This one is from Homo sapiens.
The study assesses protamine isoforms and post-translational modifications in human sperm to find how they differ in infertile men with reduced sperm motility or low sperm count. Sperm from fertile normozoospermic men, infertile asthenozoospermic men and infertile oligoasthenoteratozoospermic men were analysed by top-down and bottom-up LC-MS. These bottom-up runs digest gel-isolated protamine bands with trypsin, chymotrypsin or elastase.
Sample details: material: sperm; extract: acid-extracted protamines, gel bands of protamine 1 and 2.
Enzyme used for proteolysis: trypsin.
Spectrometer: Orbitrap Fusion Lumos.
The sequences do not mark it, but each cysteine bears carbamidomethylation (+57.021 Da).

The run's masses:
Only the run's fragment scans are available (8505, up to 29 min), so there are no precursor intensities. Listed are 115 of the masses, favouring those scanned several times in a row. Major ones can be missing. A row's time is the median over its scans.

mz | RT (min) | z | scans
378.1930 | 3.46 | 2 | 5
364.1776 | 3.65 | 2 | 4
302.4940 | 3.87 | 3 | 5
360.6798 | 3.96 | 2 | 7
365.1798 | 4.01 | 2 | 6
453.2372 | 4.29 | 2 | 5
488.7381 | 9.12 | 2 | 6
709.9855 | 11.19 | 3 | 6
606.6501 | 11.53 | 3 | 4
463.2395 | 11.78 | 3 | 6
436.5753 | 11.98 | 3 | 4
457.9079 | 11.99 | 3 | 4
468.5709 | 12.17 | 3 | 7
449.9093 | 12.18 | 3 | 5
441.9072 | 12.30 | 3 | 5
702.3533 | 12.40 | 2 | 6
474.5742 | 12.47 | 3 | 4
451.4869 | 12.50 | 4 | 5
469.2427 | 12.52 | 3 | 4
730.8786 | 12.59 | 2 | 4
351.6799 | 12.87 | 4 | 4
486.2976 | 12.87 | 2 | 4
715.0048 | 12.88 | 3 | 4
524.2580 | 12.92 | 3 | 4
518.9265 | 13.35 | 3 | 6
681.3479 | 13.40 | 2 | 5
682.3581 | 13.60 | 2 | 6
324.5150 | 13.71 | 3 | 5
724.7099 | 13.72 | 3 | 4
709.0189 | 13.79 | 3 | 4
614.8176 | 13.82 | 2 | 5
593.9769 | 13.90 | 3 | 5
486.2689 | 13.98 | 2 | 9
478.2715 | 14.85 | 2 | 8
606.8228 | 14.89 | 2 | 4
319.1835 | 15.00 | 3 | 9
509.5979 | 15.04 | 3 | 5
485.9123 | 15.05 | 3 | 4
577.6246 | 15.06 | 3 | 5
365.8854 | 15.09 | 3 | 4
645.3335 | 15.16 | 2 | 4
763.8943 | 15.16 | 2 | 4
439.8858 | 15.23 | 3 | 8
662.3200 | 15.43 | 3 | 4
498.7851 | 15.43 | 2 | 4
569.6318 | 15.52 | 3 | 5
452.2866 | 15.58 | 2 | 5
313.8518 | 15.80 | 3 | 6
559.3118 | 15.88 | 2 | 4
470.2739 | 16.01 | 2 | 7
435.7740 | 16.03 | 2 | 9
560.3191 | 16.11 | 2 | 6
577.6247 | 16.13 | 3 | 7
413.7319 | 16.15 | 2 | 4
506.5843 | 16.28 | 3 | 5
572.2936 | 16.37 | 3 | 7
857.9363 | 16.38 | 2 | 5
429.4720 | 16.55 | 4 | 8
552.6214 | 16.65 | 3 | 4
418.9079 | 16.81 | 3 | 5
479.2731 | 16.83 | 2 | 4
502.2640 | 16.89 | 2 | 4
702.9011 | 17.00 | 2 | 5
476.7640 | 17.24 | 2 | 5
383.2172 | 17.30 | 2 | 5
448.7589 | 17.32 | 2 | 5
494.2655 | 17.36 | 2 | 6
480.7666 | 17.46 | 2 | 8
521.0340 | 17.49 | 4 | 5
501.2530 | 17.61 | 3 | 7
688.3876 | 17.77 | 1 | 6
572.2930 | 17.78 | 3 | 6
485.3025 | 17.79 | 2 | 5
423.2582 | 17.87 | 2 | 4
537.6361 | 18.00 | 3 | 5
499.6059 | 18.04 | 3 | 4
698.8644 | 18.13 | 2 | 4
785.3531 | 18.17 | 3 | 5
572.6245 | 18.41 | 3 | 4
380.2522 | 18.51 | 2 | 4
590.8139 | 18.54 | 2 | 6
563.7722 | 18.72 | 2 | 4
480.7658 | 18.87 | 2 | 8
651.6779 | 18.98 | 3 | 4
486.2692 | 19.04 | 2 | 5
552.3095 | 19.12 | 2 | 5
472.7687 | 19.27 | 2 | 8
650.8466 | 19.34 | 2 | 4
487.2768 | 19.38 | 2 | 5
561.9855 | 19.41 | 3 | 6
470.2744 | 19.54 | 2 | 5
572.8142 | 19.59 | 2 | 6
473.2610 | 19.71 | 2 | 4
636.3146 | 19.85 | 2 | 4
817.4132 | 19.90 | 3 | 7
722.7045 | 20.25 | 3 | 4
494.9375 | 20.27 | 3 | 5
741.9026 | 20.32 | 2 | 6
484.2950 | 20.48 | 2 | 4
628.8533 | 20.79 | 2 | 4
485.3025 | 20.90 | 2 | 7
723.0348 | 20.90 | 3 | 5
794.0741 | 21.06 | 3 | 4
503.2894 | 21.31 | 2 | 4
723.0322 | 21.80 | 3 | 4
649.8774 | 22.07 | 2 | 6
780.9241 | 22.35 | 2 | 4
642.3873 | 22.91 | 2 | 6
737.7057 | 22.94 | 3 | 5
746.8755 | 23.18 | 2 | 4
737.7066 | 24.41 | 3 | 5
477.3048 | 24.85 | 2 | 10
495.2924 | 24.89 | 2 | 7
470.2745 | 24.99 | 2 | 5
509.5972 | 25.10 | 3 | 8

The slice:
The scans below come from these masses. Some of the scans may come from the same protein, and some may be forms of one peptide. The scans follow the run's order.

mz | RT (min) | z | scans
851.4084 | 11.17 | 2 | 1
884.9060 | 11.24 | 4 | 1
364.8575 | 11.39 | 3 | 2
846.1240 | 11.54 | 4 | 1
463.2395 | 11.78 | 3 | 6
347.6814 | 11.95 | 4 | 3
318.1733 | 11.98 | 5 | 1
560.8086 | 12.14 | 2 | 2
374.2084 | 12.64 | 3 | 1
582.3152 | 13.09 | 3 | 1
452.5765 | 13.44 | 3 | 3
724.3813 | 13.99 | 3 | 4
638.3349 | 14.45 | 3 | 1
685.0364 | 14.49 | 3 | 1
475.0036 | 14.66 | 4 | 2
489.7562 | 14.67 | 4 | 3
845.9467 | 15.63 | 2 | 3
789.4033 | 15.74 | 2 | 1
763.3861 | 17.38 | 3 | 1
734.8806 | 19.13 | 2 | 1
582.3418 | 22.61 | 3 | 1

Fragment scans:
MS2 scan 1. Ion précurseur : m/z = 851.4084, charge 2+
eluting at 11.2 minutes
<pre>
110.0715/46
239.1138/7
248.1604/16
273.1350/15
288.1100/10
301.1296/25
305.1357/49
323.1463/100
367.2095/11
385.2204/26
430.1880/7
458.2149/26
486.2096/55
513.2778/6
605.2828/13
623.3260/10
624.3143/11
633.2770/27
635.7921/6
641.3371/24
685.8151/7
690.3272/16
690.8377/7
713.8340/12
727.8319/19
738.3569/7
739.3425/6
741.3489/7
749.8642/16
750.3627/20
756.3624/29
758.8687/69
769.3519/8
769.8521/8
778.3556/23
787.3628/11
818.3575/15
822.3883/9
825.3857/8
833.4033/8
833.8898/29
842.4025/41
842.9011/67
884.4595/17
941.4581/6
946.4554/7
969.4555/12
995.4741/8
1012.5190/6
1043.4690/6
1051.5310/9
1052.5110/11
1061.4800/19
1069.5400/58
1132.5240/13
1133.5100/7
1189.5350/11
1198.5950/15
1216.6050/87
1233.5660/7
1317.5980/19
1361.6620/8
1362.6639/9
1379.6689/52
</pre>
Possible identities: {"GQHYFGQKDQQHTK": 0.99}
Protein: Semenogelin-2 (SEMG2, Q02383)
Labelled peaks: immonium H 110.0715; HT internal 239.1138; y2 248.1604; HY-CO internal 273.1350; HY internal 301.1296; b3-H2O 305.1357; b3 323.1463; y3-H2O 367.2095; y3 385.2204; a4 458.2149; b4 486.2096; y4 513.2778; a5 605.2828; y5-H2O 623.3260; y5-NH3 624.3143; b5 633.2770; y5 641.3371; b12++ 727.8319; y6-H2O 738.3569; y6-NH3 739.3425; y12-H2O++ 749.8642; y12-H2O++ 13C 750.3627; y6 756.3624; y12++ 758.8687; b13-H2O++ 769.3519; b13-H2O++ 13C 769.8521; b13++ 778.3556; b7 818.3575; precursor-H2O++ 842.4025; precursor-NH3++ 842.9011; y7 884.4595; b8 946.4554; y8 1012.5190; b9-H2O 1043.4690; y9-H2O 1051.5310; y9-NH3 1052.5110; b9 1061.4800; y9 1069.5400; b10 1189.5350; y10-H2O 1198.5950; y10 1216.6050; b11 1317.5980; y11-H2O 1361.6620; y11-H2O 13C 1362.6639; y11 1379.6689

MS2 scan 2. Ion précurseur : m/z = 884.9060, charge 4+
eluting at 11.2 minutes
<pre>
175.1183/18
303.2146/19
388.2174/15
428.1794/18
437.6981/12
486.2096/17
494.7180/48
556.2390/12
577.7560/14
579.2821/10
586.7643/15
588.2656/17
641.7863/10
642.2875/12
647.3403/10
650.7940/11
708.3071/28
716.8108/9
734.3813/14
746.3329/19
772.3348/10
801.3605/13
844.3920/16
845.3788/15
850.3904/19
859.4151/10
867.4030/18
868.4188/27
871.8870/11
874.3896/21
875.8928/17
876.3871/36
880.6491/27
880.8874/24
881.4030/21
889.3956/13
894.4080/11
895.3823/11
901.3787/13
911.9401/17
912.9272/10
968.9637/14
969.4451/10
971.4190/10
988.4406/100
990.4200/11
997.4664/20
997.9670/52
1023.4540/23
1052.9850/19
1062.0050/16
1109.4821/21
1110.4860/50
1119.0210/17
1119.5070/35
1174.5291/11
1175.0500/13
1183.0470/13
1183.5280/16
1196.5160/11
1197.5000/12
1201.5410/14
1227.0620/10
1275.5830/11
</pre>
Possible identities: {"GGQAHHGTQNPSQDQGNSPSGKGLSSQCSNTEKR": 0.99}
Protein: Semenogelin-2 (SEMG2, Q02383)
Labelled peaks: y1 175.1183; y2 303.2146; PSQD internal 428.1794; b9++ 437.6981; b10-NH3++ 486.2096; b10++ 494.7180; PSQDQ internal 556.2390; b12-H2O++ 577.7560; y16+++ 579.2821; b12++ 586.7643; b6 588.2656; b13-H2O++ 641.7863; b13-NH3++ 642.2875; y5 647.3403; b13++ 650.7940; b14++ 708.3071; y6 734.3813; b8 746.3329; b15++ 772.3348; y24+++ 850.3904; y16-H2O++ 859.4151; y16++ 868.4188; b9 874.3896; y7-H2O 876.3871; precursor-NH3++++ 880.6491; y7 894.4080; b18++ 901.3787; y17++ 911.9401; y18++ 968.9637; b10-NH3 971.4190; b10 988.4406; y19++ 997.4664; y20-NH3++ 1052.9850; y9 1109.4821; y21-NH3++ 1110.4860; y21++ 1119.0210; y22-NH3++ 1174.5291; y22++ 1183.0470; y10 1196.5160

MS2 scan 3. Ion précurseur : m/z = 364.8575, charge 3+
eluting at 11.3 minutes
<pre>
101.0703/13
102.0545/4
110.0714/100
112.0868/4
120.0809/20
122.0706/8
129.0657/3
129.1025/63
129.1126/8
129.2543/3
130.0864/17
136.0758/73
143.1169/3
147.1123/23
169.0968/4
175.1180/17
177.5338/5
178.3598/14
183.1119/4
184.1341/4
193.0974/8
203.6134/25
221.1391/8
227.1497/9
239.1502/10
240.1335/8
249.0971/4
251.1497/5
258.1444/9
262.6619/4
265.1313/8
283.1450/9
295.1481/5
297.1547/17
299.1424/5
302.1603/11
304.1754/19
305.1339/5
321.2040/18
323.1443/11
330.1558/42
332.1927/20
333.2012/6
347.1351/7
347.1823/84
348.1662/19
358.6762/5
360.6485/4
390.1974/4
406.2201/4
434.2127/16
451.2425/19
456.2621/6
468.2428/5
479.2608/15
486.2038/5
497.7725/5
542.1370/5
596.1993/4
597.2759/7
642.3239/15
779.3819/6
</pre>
Possible identities: {"KGQHYFGQK": 0.99}
Protein: Semenogelin-2 (SEMG2, Q02383)
Labelled peaks: immonium Q 101.0703; immonium H 110.0714; immonium F 120.0809; y1-H2O 129.1025; y1-NH3 130.0864; immonium Y 136.0758; y1 147.1123; b2-NH3 169.0968; y4++ 240.1335; y2-NH3 258.1444; b3-NH3 297.1547; b5-NH3++ 299.1424; GQH internal 323.1443; y3 332.1927; y6++ 390.1974; b4-NH3 434.2127; b4 451.2425; y4 479.2608; b5-NH3 597.2759; y5 642.3239; y6 779.3819

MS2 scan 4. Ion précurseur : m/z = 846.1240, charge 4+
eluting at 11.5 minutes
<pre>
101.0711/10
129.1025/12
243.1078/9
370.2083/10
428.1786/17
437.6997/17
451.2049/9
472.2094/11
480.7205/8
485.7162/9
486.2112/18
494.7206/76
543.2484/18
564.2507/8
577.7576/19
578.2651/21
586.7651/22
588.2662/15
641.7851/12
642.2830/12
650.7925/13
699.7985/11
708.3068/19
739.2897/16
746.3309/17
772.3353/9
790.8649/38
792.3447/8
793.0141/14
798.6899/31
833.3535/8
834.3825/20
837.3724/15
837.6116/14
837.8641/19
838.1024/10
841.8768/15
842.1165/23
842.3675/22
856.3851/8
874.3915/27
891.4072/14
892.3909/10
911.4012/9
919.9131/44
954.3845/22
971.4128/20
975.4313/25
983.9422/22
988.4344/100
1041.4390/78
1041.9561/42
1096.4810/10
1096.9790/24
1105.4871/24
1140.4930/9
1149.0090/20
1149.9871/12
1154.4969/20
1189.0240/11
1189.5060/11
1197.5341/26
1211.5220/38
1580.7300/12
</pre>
Relative to scan 2, the neutral mass is about 155.13 Da lighter. The peaks in common include that scan's b9, b9++, b10, b10++, b12++, b13++, b14++ and b15++. Shifted by that mass, divided by the ion's charge: that scan's y7 to 739.2897 (y6 here), y16++ to 790.8649 (y15++ here), y17++ to 834.3825 (y16++ here), y18++ to 891.4072 (y17++ here), y19++ to 919.9131 (y18++ here).
Possible identities: {"GGQAHHGTQNPSQDQGNSPSGKGLSSQCSN[Deamidated]TEK": 0.85}
Protein: Semenogelin-2 (SEMG2, Q02383)
Labelled peaks: immonium Q 101.0711; y1-H2O 129.1025; b3 243.1078; PSGK internal 370.2083; PSQD internal 428.1786; b9++ 437.6997; b5 451.2049; b10-H2O++ 485.7162; b10-NH3++ 486.2112; b10++ 494.7206; b11++ 543.2484; y10++ 577.7576; b12++ 586.7651; b6 588.2662; b13-H2O++ 641.7851; b13-NH3++ 642.2830; b13++ 650.7925; b14-NH3++ 699.7985; b14++ 708.3068; y6 739.2897; b8 746.3309; b15++ 772.3353; y15++ 790.8649; y23+++ 798.6899; y16++ 834.3825; b9-H2O 856.3851; b9 874.3915; y17++ 891.4072; y18-NH3++ 911.4012; y18++ 919.9131; y8 954.3845; b10-NH3 971.4128; y19-NH3++ 975.4313; y19++ 983.9422; b10 988.4344; y21-H2O++ 1096.4810; y21-NH3++ 1096.9790; y21++ 1105.4871; y22-NH3++ 1140.4930; y22++ 1149.0090; y10 1154.4969; y23-NH3++ 1189.0240; y23++ 1197.5341; y11 1211.5220; y15 1580.7300

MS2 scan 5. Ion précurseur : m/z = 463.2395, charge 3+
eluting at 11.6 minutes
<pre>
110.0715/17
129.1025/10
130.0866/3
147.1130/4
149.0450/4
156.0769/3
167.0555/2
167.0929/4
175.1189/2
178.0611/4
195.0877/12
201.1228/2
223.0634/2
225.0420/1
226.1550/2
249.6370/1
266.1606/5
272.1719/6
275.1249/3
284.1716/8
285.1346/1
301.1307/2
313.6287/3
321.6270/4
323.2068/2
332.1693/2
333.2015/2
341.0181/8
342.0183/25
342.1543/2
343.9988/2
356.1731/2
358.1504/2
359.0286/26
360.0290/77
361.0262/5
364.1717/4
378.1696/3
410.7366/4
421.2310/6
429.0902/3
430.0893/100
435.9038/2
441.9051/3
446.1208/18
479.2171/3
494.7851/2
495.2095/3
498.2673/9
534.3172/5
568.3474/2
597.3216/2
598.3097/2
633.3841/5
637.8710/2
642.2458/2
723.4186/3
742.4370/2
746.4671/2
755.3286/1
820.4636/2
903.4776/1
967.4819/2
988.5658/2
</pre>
Possible identities: {"GHFH[Oxidation]M[Oxidation]IVIHHK": 0.70}
Protein: Semenogelin-2 (SEMG2, Q02383), if the peptide is right
Labelled peaks: immonium H 110.0715; y1-H2O 129.1025; y1-NH3 130.0866; y1 147.1130; a2 167.0929; b2 195.0877; y2-H2O 266.1606; y2 284.1716; b5++ 321.6270; b3 342.1543; b6++ 378.1696; y3 421.2310; precursor-CH4SO+++ 441.9051; b4 495.2095; y4 534.3172; y9++ 597.3216; y5 633.3841; b5 642.2458; y6 746.4671; b6 755.3286; b8 967.4819

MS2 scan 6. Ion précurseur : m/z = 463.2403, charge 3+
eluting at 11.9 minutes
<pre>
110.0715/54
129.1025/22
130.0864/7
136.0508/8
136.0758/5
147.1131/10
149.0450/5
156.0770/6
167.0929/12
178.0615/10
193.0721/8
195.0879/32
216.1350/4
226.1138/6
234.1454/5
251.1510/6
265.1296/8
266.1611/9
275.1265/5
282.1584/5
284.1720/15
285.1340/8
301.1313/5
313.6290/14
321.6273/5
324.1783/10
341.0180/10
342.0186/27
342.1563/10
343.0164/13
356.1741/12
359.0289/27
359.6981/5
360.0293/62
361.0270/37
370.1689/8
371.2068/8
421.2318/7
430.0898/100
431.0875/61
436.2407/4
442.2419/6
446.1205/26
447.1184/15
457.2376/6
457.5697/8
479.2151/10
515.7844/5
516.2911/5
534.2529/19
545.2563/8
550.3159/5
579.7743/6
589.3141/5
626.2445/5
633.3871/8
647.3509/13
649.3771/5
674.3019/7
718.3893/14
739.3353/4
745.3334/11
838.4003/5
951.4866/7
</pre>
Possible identities: {"GHFHM[Oxidation]IVIH[Oxidation]HK": 0.70}
Protein: Semenogelin-2 (SEMG2, Q02383), if the peptide is right
Labelled peaks: immonium H 110.0715; y1-H2O 129.1025; y1-NH3 130.0864; y1 147.1131; a2 167.0929; b2 195.0879; y2-H2O 266.1611; y2 284.1720; b5++ 313.6290; b3 342.1563; b6++ 370.1689; precursor-H2O+++ 457.2376; precursor-NH3+++ 457.5697; b4 479.2151; FHM[Oxidation]I internal 545.2563; b5 626.2445; y5 649.3771; b6 739.3353; b7 838.4003; b8 951.4866

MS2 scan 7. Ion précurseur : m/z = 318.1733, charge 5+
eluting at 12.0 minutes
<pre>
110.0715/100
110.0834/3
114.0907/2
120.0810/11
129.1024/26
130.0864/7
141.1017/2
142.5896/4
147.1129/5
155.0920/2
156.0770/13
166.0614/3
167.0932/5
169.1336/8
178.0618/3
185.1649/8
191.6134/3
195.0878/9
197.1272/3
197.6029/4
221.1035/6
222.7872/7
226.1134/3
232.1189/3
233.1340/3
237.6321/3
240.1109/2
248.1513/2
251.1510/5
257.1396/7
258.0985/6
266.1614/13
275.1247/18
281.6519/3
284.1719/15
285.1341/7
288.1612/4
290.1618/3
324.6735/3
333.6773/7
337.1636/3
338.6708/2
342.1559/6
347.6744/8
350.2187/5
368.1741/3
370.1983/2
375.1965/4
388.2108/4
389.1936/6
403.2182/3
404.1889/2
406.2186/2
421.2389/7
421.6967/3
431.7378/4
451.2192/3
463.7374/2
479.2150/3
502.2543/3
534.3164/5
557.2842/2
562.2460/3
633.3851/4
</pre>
Possible identities: {"SKGHFHM[Oxidation]IVIHHK": 0.99}
Protein: Semenogelin-2 (SEMG2, Q02383)
Labelled peaks: immonium H 110.0715; immonium F 120.0810; y1-H2O 129.1024; y1-NH3 130.0864; y2++ 142.5896; y1 147.1129; GH-CO internal 167.0932; GH internal 195.0878; b6+++ 232.1189; IH internal 251.1510; HF-CO internal 257.1396; y2-H2O 266.1614; HH internal 275.1247; y2 284.1719; HF internal 285.1341; b6-H2O++ 338.6708; GHF internal 342.1559; b6++ 347.6744; VIH internal 350.2187; IHH internal 388.2108; y3-H2O 403.2182; GHFH internal 479.2150; y4 534.3164; b5 557.2842; y5 633.3851

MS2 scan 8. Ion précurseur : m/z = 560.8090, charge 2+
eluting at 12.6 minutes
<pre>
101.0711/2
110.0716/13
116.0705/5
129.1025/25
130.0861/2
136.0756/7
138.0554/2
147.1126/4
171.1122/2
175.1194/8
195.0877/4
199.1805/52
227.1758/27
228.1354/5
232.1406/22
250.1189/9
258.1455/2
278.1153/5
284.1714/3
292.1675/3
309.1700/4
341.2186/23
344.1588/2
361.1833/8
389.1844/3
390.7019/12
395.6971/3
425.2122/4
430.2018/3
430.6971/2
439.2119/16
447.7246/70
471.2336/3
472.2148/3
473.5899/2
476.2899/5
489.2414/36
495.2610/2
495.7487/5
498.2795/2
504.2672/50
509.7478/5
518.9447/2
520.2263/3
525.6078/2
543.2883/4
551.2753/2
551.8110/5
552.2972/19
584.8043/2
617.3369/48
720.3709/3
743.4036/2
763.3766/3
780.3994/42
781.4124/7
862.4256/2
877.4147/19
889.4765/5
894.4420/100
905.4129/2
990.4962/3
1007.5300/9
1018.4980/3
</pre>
Possible identities: {"LLNYKQEGR": 0.99}
Protein: Semenogelin-2 (SEMG2, Q02383)
Labelled peaks: immonium Q 101.0711; immonium Y 136.0756; y1 175.1194; a2 199.1805; b2 227.1758; LN internal 228.1354; y2 232.1406; NY-CO internal 250.1189; NY internal 278.1153; YK internal 292.1675; y5++ 309.1700; b3 341.2186; y3-NH3 344.1588; y3 361.1833; y6++ 390.7019; y7-NH3++ 439.2119; y7++ 447.7246; y4-H2O 471.2336; y4-NH3 472.2148; y4 489.2414; y8-H2O++ 495.2610; y8-NH3++ 495.7487; y8++ 504.2672; precursor-NH3++ 552.2972; y5 617.3369; b6-NH3 743.4036; y6-NH3 763.3766; y6 780.3994; y7-NH3 877.4147; b7 889.4765; y7 894.4420; y8-NH3 990.4962; y8 1007.5300

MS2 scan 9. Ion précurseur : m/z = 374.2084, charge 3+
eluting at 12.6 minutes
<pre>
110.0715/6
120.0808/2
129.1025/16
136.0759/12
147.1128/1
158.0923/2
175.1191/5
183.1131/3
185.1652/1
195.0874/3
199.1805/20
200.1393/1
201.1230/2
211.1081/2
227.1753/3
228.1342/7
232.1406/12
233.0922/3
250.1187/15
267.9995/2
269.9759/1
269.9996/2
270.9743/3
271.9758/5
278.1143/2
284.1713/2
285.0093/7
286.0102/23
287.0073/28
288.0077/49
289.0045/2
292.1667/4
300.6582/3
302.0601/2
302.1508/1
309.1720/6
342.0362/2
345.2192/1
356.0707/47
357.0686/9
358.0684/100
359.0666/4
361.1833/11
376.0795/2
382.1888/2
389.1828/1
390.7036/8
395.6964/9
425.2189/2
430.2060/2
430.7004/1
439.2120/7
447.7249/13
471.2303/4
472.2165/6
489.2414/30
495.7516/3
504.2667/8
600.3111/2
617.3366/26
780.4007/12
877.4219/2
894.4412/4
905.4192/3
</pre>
Same neutral mass as scan 8, at another charge and at about the same time. The peaks in common include scan 8's y4, y5, y5++, y6, y6++, y7, y7++ and y8++.
Possible identities: {"LLNYKQEGR": 0.99}
Protein: Semenogelin-2 (SEMG2, Q02383)
Labelled peaks: immonium Y 136.0759; y1-NH3 158.0923; y1 175.1191; a2 199.1805; b2 227.1753; y2 232.1406; y5-NH3++ 300.6582; y5++ 309.1720; y3 361.1833; y6-NH3++ 382.1888; y6++ 390.7036; y7-NH3++ 439.2120; y7++ 447.7249; y4-H2O 471.2303; y4-NH3 472.2165; y4 489.2414; y8-NH3++ 495.7516; y8++ 504.2667; y5-NH3 600.3111; y5 617.3366; y6 780.4007; y7-NH3 877.4219; y7 894.4412

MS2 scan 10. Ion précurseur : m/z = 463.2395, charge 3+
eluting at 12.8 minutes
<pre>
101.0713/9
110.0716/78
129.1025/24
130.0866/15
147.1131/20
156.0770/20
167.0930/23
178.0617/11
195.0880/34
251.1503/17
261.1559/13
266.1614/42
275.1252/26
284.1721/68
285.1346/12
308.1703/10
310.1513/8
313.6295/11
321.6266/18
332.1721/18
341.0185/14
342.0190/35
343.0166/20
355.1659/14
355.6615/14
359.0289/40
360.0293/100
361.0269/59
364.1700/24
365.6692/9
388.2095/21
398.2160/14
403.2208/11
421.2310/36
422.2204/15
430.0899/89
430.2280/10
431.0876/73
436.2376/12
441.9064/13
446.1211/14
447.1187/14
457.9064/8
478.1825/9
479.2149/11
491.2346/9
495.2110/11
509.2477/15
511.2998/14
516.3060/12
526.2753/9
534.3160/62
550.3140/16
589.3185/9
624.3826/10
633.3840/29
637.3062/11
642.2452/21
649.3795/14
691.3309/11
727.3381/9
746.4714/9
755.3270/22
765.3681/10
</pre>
Relative to scan 7, the neutral mass is about 199.13 Da lighter. Shared peaks include that scan's y1, y2, y4 and y5.
Possible identities: {"GHFH[Oxidation]M[Oxidation]IVIHHK": 0.70}
Protein: Semenogelin-2 (SEMG2, Q02383), if the peptide is right
Labelled peaks: immonium H 110.0716; y1-H2O 129.1025; y1-NH3 130.0866; y1 147.1131; a2 167.0930; b2 195.0880; y2-H2O 266.1614; y2 284.1721; b5++ 321.6266; IHH internal 388.2095; y3-H2O 403.2208; y3 421.2310; precursor-CH4SO+++ 441.9064; b4 495.2110; y4-H2O 516.3060; y4 534.3160; y5 633.3840; b5 642.2452; b6-CH4SO 691.3309; a6 727.3381; y6 746.4714; b6 755.3270

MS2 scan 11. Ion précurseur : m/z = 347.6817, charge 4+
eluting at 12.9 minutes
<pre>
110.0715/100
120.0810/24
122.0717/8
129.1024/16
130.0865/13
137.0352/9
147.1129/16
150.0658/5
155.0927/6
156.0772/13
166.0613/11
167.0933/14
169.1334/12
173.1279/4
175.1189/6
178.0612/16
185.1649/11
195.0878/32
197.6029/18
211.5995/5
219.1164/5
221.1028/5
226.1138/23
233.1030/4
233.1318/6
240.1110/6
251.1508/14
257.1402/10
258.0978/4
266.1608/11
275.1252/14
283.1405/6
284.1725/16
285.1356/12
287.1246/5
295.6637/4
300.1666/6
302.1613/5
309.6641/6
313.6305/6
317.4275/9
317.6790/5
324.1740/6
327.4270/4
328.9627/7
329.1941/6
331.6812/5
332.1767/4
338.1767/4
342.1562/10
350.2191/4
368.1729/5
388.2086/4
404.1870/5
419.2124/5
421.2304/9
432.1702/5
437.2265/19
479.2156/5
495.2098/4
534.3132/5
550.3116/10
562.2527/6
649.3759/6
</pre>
Possible identities: {"GHFHM[Oxidation]IVIH[Oxidation]HK": 0.65, "GHFHM[Oxidation]IVIHH[Oxidation]K": 0.10}
The fragments leave the site open.
Protein: Semenogelin-2 (SEMG2, Q02383), if the peptide is right
Labelled peaks (best match): immonium H 110.0715; immonium F 120.0810; y1-H2O 129.1024; y1-NH3 130.0865; y1 147.1129; a2 167.0933; b2 195.0878; y3++ 219.1164; b4++ 240.1110; HF-CO internal 257.1402; y2-H2O 266.1608; y2 284.1725; HF internal 285.1356; b5++ 313.6305; precursor-CH4SO++++ 331.6812; b3 342.1562; y3-H2O 419.2124; FHM[Oxidation] internal 432.1702; y3 437.2265; b4 479.2156; y4 550.3116; b5-CH4SO 562.2527; y5 649.3759

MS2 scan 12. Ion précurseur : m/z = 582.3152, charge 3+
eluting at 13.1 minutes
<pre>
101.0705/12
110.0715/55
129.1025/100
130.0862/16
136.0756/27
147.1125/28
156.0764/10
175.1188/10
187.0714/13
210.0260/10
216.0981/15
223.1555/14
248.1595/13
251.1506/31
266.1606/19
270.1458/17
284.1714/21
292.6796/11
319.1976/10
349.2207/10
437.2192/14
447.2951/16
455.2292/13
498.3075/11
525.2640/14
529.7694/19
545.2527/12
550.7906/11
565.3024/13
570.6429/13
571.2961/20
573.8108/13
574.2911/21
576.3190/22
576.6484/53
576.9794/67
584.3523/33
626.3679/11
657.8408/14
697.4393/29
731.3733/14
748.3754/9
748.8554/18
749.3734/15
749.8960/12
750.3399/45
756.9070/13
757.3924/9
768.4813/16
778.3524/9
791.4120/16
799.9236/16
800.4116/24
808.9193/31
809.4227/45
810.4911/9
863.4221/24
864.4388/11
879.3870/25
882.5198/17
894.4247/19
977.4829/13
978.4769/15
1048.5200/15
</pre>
Possible identities: {"KSQQYDLNALHKATK": 0.99}
Protein: Semenogelin-2 (SEMG2, Q02383)
Labelled peaks: immonium Q 101.0705; immonium H 110.0715; y1-H2O 129.1025; y1-NH3 130.0862; immonium Y 136.0756; y1 147.1125; SQ internal 216.0981; LH-CO internal 223.1555; y2 248.1595; LH internal 251.1506; HK internal 266.1606; y5-NH3++ 284.1714; y5++ 292.6796; y3 319.1976; y6++ 349.2207; y4 447.2951; b4-NH3 455.2292; y9++ 498.3075; precursor-H2O+++ 576.3190; precursor-NH3+++ 576.6484; precursor-NH3+++ 13C 576.9794; y5 584.3523; y6 697.4393; b6 750.3399; y13-NH3++ 756.9070; y7 768.4813; b14-NH3++ 791.4120; b14++ 799.9236; y14-NH3++ 800.4116; y14++ 808.9193; y14++ 13C 809.4227; b7 863.4221; y8 882.5198; b8 977.4829; b9 1048.5200

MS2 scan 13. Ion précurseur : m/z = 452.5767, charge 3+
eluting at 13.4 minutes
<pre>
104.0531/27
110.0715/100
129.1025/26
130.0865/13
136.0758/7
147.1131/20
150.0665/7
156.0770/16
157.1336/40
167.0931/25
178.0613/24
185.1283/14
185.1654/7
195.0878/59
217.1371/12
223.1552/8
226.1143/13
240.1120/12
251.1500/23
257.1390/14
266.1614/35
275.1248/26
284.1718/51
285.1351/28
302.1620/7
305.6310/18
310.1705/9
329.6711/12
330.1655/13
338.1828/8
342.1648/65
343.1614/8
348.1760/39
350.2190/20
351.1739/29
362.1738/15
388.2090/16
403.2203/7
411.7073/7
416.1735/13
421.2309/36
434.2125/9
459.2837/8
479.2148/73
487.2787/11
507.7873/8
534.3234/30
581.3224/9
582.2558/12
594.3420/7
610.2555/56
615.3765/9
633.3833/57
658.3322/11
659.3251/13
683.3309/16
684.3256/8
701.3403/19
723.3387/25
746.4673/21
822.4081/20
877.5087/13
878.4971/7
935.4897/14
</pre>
Compared with scan 7, this peptide measures about 231.12 Da lighter. Shared peaks include that scan's y1, y2 and y5.
Possible identities: {"GHFHMIVIHHK": 0.99}
Protein: Semenogelin-2 (SEMG2, Q02383)
Labelled peaks: immonium M 104.0531; immonium H 110.0715; y1-H2O 129.1025; y1-NH3 130.0865; y1 147.1131; a2 167.0931; b2 195.0878; IH-CO internal 223.1552; b4++ 240.1120; IH internal 251.1500; HF-CO internal 257.1390; y2-H2O 266.1614; HH internal 275.1248; y2 284.1718; HF internal 285.1351; b5++ 305.6310; VIH internal 350.2190; b6++ 362.1738; IHH internal 388.2090; y3-H2O 403.2203; b7++ 411.7073; FHM internal 416.1735; y3 421.2309; b4 479.2148; VIHH internal 487.2787; y8++ 507.7873; y9++ 581.3224; b5 610.2555; y5 633.3833; b6 723.3387; y6 746.4673; b7 822.4081; y7 877.5087; b8 935.4897

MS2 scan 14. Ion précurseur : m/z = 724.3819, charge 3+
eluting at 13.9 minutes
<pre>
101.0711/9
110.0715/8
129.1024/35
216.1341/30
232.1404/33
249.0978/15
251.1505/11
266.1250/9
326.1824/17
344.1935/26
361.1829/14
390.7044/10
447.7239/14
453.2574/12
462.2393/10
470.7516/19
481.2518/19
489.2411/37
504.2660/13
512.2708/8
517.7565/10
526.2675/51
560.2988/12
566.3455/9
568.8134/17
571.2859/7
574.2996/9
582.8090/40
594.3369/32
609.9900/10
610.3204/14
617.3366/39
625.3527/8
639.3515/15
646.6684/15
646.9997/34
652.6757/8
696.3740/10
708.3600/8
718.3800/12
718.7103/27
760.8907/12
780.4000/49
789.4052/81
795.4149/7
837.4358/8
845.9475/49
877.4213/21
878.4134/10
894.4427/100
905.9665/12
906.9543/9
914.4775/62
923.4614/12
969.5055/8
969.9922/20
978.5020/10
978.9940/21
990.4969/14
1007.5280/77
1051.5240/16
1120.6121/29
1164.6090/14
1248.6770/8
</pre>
Relative to scan 8, this peptide measures about 1050.52 Da heavier. Recurring here: scan 8's y4, y5, y6, y6++, y7, y7++, y8 and y8++.
Possible identities: {"SKQHLGGSQQLLNYKQEGR": 0.99}
Protein: Semenogelin-2 (SEMG2, Q02383)
Labelled peaks: immonium Q 101.0711; immonium H 110.0715; b2 216.1341; y2 232.1404; HL internal 251.1505; QH internal 266.1250; b6++ 326.1824; b3 344.1935; y3 361.1829; y6++ 390.7044; y7++ 447.7239; a4 453.2574; b9++ 462.2393; b4 481.2518; y4 489.2411; y8++ 504.2660; b10-NH3++ 517.7565; b10++ 526.2675; b11-NH3++ 574.2996; b11++ 582.8090; b5 594.3369; y16+++ 609.9900; y16+++ 13C 610.3204; y5 617.3366; b12++ 639.3515; y17+++ 652.6757; b13++ 696.3740; precursor-H2O+++ 718.3800; precursor-NH3+++ 718.7103; y13++ 760.8907; y6 780.4000; y14++ 789.4052; b8 795.4149; y15-NH3++ 837.4358; y15++ 845.9475; y7-NH3 877.4213; y7 894.4427; y16++ 914.4775; b9 923.4614; y17-H2O++ 969.5055; y17-NH3++ 969.9922; y17++ 978.5020; y8-NH3 990.4969; y8 1007.5280; b10 1051.5240; y9 1120.6121; b11 1164.6090; y10 1248.6770

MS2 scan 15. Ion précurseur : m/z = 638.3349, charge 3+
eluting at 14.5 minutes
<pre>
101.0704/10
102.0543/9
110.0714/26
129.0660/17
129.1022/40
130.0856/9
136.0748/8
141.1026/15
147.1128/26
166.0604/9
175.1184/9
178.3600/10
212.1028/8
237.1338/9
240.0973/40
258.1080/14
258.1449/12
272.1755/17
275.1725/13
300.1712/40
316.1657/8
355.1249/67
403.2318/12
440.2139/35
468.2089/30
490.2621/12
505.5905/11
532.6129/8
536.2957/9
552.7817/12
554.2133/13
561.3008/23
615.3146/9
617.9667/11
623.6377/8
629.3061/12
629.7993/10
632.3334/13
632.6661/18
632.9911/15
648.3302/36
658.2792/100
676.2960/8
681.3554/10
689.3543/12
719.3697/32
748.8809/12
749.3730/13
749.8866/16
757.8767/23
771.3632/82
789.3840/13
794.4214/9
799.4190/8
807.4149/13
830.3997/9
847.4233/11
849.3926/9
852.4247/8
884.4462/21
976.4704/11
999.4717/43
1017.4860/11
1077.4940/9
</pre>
Possible identities: {"LW[Oxidation]VHGLSKEQASASGAQK": 0.35, "LWVH[Oxidation]GLSKEQASASGAQK": 0.30}
The fragments leave the site open.
Protein: Semenogelin-2 (SEMG2, Q02383), if the peptide is right
Labelled peaks (best match): immonium Q 101.0704; immonium E 102.0543; immonium H 110.0714; y1-H2O 129.1022; y1-NH3 130.0856; y1 147.1128; y2-NH3 258.1449; y2 275.1725; b2 316.1657; y4 403.2318; y5 490.2621; y11++ 552.7817; y6 561.3008; precursor-H2O+++ 632.3334; precursor-NH3+++ 632.6661; y7 648.3302; y14++ 681.3554; y8 719.3697; y15++ 749.8866; y16++ 799.4190; y9-NH3 830.3997; y9 847.4233; y10 976.4704

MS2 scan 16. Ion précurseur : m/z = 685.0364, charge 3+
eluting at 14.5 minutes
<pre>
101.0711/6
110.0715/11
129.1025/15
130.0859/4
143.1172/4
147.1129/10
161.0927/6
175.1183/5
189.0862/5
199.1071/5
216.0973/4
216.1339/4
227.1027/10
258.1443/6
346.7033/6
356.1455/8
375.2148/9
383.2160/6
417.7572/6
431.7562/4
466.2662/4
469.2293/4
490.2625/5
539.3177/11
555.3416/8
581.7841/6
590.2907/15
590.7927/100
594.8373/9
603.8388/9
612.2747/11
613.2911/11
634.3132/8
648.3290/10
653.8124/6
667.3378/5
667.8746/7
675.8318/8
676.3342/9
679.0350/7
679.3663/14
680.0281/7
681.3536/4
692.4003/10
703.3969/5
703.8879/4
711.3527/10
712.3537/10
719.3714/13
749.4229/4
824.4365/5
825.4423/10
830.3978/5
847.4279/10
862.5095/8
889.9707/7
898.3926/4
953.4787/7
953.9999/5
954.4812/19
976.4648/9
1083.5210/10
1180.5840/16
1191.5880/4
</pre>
Possible identities: {"RLWVHGLSKEQASASGAQK": 0.99}
Protein: Semenogelin-2 (SEMG2, Q02383)
Labelled peaks: immonium Q 101.0711; immonium H 110.0715; y1-H2O 129.1025; y1-NH3 130.0859; y1 147.1129; ASG internal 216.0973; y2-NH3 258.1443; b5++ 346.7033; b6++ 375.2148; b7++ 431.7562; b8-H2O++ 466.2662; y5 490.2625; b9++ 539.3177; b4 555.3416; b10-H2O++ 594.8373; b10++ 603.8388; y7 648.3290; b11++ 667.8746; precursor-H2O+++ 679.0350; precursor-NH3+++ 679.3663; y14++ 681.3536; b5 692.4003; b12++ 703.3969; y8 719.3714; b6 749.4229; y9-NH3 830.3978; y9 847.4279; b7 862.5095; b17++ 889.9707; b18++ 953.9999; y10 976.4648; y12 1191.5880
Another precursor seems to contribute: TSPEELVNDHAR, 2+, precursor 684.33. Ions: y1 175.1183; b2 189.0862; y3 383.2160; y6 711.3527; y7 824.4365; y8 953.4787

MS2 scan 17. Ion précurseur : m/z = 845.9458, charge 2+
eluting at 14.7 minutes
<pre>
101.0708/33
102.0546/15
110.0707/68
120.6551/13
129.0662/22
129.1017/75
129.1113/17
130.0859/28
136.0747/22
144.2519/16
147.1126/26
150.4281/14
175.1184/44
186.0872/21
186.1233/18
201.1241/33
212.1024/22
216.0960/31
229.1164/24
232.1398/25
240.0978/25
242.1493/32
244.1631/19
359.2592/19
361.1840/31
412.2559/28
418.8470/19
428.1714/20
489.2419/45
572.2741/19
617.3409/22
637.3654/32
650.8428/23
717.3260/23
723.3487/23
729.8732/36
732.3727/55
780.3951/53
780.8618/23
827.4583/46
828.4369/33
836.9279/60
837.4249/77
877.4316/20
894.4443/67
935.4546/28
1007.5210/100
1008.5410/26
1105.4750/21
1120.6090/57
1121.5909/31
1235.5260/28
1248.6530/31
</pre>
Against scan 14, the neutral mass is about 480.25 Da lighter. Shared peaks include that scan's y3, y4, y5, y6, y7, y8, y9 and y10.
Possible identities: {"LGGSQQLLNYKQEGR": 0.99}
Protein: Semenogelin-2 (SEMG2, Q02383)
Labelled peaks: immonium Q 101.0708; immonium E 102.0546; immonium Y 136.0747; y1 175.1184; SQ internal 216.0960; y2 232.1398; QL internal 242.1493; y3 361.1840; y4 489.2419; y5 617.3409; y12++ 732.3727; y6 780.3951; precursor-H2O++ 836.9279; precursor-NH3++ 837.4249; y7-NH3 877.4316; y7 894.4443; y8 1007.5210; y9 1120.6090; y10 1248.6530

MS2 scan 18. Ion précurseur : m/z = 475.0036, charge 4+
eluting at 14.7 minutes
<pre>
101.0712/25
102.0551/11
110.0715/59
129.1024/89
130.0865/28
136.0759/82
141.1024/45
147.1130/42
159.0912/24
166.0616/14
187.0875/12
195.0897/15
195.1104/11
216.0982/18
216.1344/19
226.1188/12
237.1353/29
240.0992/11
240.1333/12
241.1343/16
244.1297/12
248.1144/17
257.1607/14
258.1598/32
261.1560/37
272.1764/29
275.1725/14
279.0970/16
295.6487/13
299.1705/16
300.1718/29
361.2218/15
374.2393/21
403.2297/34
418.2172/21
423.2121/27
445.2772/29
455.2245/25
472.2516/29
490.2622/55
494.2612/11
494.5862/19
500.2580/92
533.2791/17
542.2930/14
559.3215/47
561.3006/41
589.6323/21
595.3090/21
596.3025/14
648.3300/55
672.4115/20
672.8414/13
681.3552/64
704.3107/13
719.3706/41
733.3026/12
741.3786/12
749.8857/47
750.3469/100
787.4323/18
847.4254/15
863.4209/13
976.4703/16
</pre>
Against scan 16, the neutral mass is about 156.10 Da lighter. Recurring here: scan 16's y1, y5, y7, y8, y9, y10 and y14++.
Possible identities: {"LWVHGLSKEQASASGAQK": 0.99}
Protein: Semenogelin-2 (SEMG2, Q02383)
Labelled peaks: immonium Q 101.0712; immonium E 102.0551; immonium H 110.0715; y1-H2O 129.1024; y1-NH3 130.0865; y1 147.1130; immonium W 159.0912; HG internal 195.0897; ASG internal 216.0982; SK internal 216.1344; VH internal 237.1353; y2-H2O 257.1607; a2 272.1764; y2 275.1725; b2 300.1718; y4 403.2297; WVH internal 423.2121; y5-H2O 472.2516; y5 490.2622; y15+++ 500.2580; y16+++ 533.2791; y6 561.3006; y17+++ 595.3090; y12++ 596.3025; y7 648.3300; y14-NH3++ 672.8414; y14++ 681.3552; y8 719.3706; y15-NH3++ 741.3786; y15++ 749.8857; y9 847.4254; y10 976.4703

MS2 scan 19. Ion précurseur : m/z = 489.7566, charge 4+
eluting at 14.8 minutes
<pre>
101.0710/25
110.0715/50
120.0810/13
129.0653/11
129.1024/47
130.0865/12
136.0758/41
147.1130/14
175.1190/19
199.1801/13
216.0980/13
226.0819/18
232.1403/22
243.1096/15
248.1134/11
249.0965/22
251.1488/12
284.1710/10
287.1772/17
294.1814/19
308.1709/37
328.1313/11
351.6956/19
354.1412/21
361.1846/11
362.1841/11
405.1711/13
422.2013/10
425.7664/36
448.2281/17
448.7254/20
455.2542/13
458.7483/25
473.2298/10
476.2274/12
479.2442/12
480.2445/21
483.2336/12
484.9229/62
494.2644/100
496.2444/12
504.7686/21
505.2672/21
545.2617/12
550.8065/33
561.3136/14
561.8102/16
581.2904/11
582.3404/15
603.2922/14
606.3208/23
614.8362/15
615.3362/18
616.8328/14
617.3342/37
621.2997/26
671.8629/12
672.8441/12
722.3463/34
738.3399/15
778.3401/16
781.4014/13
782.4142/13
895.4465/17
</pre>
Against scan 14, this peptide measures about 215.13 Da lighter. The peaks in common include scan 14's y2, y3 and y5.
Possible identities: {"QHLGGSQQLLNYKQEGR": 0.90}
Protein: Semenogelin-2 (SEMG2, Q02383)
Labelled peaks: a1 101.0710; immonium H 110.0715; immonium Y 136.0758; y1 175.1190; y2 232.1403; b2-H2O 248.1134; b2-NH3 249.0965; y3 361.1846; b3-NH3 362.1841; b5-NH3 476.2274; y5 617.3342

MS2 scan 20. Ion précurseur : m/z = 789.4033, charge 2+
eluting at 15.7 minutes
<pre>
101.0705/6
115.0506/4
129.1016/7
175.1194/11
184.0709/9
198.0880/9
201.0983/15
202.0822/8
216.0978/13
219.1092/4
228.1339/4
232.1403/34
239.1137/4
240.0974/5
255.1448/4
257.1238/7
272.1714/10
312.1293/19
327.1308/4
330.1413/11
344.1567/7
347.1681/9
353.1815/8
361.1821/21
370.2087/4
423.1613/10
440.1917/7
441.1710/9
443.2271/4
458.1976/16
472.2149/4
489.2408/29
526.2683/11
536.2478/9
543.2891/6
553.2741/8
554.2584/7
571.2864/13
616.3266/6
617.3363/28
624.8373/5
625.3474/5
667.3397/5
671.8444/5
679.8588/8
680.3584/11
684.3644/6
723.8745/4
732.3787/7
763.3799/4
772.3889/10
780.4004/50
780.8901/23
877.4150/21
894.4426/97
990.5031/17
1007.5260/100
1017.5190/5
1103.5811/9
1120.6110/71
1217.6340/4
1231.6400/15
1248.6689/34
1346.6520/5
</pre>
Compared with scan 17, the neutral mass is about 113.09 Da lighter. Shared peaks include scan 17's y4, y5, y6, y7, y8, y9, y10 and y12++.
Possible identities: {"GGSQQLLNYKQEGR": 0.99}
Protein: Semenogelin-2 (SEMG2, Q02383)
Labelled peaks: immonium Q 101.0705; b2 115.0506; y1 175.1194; b3-H2O 184.0709; SQ-H2O internal 198.0880; b3 202.0822; SQ internal 216.0978; LN internal 228.1339; y2 232.1403; QQ internal 257.1238; b4-H2O 312.1293; b4 330.1413; y3-NH3 344.1567; y3 361.1821; QQL internal 370.2087; b5-H2O 440.1917; b5-NH3 441.1710; KQEG internal 443.2271; b5 458.1976; y4-NH3 472.2149; y4 489.2408; a6 543.2891; b6-H2O 553.2741; b6-NH3 554.2584; b6 571.2864; y10-NH3++ 616.3266; y5 617.3363; y10++ 624.8373; b7-NH3 667.3397; y11-H2O++ 679.8588; y11-NH3++ 680.3584; b7 684.3644; y12-NH3++ 723.8745; y12++ 732.3787; y6-NH3 763.3799; y6 780.4004; precursor-NH3++ 780.8901; y7-NH3 877.4150; y7 894.4426; y8-NH3 990.5031; y8 1007.5260; y9-NH3 1103.5811; y9 1120.6110; b11 1217.6340; y10-NH3 1231.6400; y10 1248.6689

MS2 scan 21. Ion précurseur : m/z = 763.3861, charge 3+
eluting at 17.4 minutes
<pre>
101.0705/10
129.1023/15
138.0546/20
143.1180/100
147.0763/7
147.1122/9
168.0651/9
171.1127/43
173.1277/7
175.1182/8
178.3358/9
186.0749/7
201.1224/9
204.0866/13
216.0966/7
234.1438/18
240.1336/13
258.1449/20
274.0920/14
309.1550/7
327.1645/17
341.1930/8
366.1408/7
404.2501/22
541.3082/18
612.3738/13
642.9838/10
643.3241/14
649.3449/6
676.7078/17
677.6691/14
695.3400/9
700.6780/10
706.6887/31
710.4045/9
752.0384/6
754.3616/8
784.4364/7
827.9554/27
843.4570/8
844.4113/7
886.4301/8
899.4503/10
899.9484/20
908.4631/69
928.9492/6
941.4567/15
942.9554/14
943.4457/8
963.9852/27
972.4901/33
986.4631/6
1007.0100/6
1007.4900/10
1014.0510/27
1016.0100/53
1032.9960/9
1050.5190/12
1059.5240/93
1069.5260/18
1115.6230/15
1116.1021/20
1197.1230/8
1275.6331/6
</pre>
Possible identities: {"GLSSQ[Deamidated]CSNTEKRLWVHGLSK": 0.75, "GLSSQCSN[Deamidated]TEKRLWVHGLSK": 0.20}
The fragments leave the site open.
Protein: Semenogelin-2 (SEMG2, Q02383)
Labelled peaks (best match): y1-H2O 129.1023; a2 143.1180; y1 147.1122; b2 171.1127; LS-CO internal 173.1277; LS internal 201.1224; NT internal 216.0966; y2 234.1438; b3-H2O 240.1336; b3 258.1449; b4-H2O 327.1645; y4 404.2501; y5 541.3082; y10++ 612.3738; y17+++ 677.6691; y18+++ 706.6887; y13++ 784.4364; y14++ 827.9554; y15-NH3++ 899.4503; y15-NH3++ 13C 899.9484; b16++ 942.9554; y16-NH3++ 963.9852; y16++ 972.4901; y17-H2O++ 1007.0100; y17-NH3++ 1007.4900; y17++ 1016.0100; y18-H2O++ 1050.5190; y18++ 1059.5240

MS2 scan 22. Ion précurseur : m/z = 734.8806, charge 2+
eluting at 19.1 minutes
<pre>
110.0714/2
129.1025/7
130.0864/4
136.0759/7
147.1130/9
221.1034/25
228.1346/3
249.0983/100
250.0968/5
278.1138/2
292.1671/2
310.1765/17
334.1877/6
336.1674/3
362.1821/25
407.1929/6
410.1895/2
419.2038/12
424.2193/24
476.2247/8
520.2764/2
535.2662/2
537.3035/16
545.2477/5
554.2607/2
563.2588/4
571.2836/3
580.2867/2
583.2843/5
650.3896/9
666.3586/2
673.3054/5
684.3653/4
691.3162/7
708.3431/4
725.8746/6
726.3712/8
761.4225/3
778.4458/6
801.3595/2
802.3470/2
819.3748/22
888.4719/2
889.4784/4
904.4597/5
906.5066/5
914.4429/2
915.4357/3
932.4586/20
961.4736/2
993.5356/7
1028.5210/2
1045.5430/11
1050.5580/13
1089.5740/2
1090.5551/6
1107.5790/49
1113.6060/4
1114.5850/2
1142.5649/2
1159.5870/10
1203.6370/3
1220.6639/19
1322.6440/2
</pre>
Possible identities: {"[Gln->pyro-Glu]-QHLGGSQQLLNYK": 0.99}
Protein: Semenogelin-2 (SEMG2, Q02383)
Labelled peaks: immonium H 110.0714; y1-H2O 129.1025; y1-NH3 130.0864; immonium Y 136.0759; y1 147.1130; a2 221.1034; LN internal 228.1346; b2 249.0983; NY internal 278.1138; y2-H2O 292.1671; y2 310.1765; a3 334.1877; b3 362.1821; y3-NH3 407.1929; b8++ 410.1895; b4 419.2038; y3 424.2193; b5 476.2247; y4-NH3 520.2764; a6 535.2662; y4 537.3035; b6-H2O 545.2477; b6 563.2588; y5 650.3896; b7-H2O 673.3054; b7 691.3162; precursor-H2O++ 725.8746; precursor-NH3++ 726.3712; y6-NH3 761.4225; y6 778.4458; b8-H2O 801.3595; b8-NH3 802.3470; b8 819.3748; y7-NH3 889.4784; a9 904.4597; y7 906.5066; b9-H2O 914.4429; b9-NH3 915.4357; b9 932.4586; y8 993.5356; b10-NH3 1028.5210; b10 1045.5430; y9 1050.5580; y10-H2O 1089.5740; y10-NH3 1090.5551; y10 1107.5790; b11-NH3 1142.5649; b11 1159.5870; y11-NH3 1203.6370; y11 1220.6639; b12 1322.6440

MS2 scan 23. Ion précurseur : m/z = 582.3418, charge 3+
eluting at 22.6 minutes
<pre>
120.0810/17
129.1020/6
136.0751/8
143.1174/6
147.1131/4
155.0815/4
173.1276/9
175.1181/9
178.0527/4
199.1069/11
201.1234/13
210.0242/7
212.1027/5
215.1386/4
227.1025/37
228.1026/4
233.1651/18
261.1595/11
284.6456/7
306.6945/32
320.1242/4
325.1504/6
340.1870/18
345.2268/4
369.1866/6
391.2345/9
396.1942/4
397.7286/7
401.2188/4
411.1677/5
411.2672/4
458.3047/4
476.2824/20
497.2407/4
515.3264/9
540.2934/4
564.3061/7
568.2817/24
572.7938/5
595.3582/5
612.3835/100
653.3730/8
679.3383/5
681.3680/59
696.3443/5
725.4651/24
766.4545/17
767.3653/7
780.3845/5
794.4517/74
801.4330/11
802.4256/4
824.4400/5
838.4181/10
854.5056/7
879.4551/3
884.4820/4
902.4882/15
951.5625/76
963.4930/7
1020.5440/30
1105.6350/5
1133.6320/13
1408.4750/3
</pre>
Possible identities: {"RPDQALLPELPGLGLR": 0.99}
Protein: Agouti-related protein (AGRP, O00253)
Labelled peaks: PG internal 155.0815; y1 175.1181; PE-CO internal 199.1069; PE internal 227.1025; b5++ 284.6456; y6++ 306.6945; LPE internal 340.1870; y3 345.2268; b3 369.1866; b7++ 397.7286; y4 458.3047; y9++ 476.2824; b4 497.2407; y5 515.3264; b5 568.2817; y6-NH3 595.3582; y6 612.3835; a6 653.3730; b6 681.3680; y7 725.4651; a7 766.4545; b7 794.4517; y8 854.5056; y9 951.5625; b9 1020.5440; a10 1105.6350; b10 1133.6320

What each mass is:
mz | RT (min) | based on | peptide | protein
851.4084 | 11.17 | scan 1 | GQHYFGQKDQQHTK | SEMG2
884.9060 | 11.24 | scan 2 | GGQAHHGTQNPSQDQGNSPSGKGLSSQCSNTEKR | SEMG2
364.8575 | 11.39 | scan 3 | KGQHYFGQK | SEMG2
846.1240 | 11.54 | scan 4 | GGQAHHGTQNPSQDQGNSPSGKGLSSQCSN[Deamidated]TEK | SEMG2
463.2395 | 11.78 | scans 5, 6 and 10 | GHFH[Oxidation]M[Oxidation]IVIHHK (uncertain) | SEMG2, if the peptide is right
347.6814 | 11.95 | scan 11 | GHFHM[Oxidation]IVIH[Oxidation]HK (uncertain) | SEMG2, if the peptide is right
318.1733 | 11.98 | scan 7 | SKGHFHM[Oxidation]IVIHHK | SEMG2
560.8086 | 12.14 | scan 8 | LLNYKQEGR | SEMG2
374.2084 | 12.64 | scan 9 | LLNYKQEGR | SEMG2
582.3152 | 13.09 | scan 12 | KSQQYDLNALHKATK | SEMG2
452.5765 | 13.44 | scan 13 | GHFHMIVIHHK | SEMG2
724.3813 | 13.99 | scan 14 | SKQHLGGSQQLLNYKQEGR | SEMG2
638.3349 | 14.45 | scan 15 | LW[Oxidation]VHGLSKEQASASGAQK (only a guess) | SEMG2, if the peptide is right
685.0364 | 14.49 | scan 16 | RLWVHGLSKEQASASGAQK | SEMG2
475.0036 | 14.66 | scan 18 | LWVHGLSKEQASASGAQK | SEMG2
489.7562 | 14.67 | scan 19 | QHLGGSQQLLNYKQEGR | SEMG2
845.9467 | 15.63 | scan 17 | LGGSQQLLNYKQEGR | SEMG2
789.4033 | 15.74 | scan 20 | GGSQQLLNYKQEGR | SEMG2
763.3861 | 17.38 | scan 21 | GLSSQ[Deamidated]CSNTEKRLWVHGLSK (site uncertain) | SEMG2
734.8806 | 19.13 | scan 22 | [Gln->pyro-Glu]-QHLGGSQQLLNYK | SEMG2
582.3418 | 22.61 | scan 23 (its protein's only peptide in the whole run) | RPDQALLPELPGLGLR | AGRP (rests on one peptide)

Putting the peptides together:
- Scans 1, 2, 3, 4, 7, 8, 9, 12, 13, 14, 16, 17, 18, 19, 20, 21 and 22: 16 peptides of Semenogelin-2 (SEMG2, Q02383). These scans cover residues 44-58, 81-114 and 119-183 of its 582 residues. Scans 5, 6, 10, 11 and 15 may belong here too.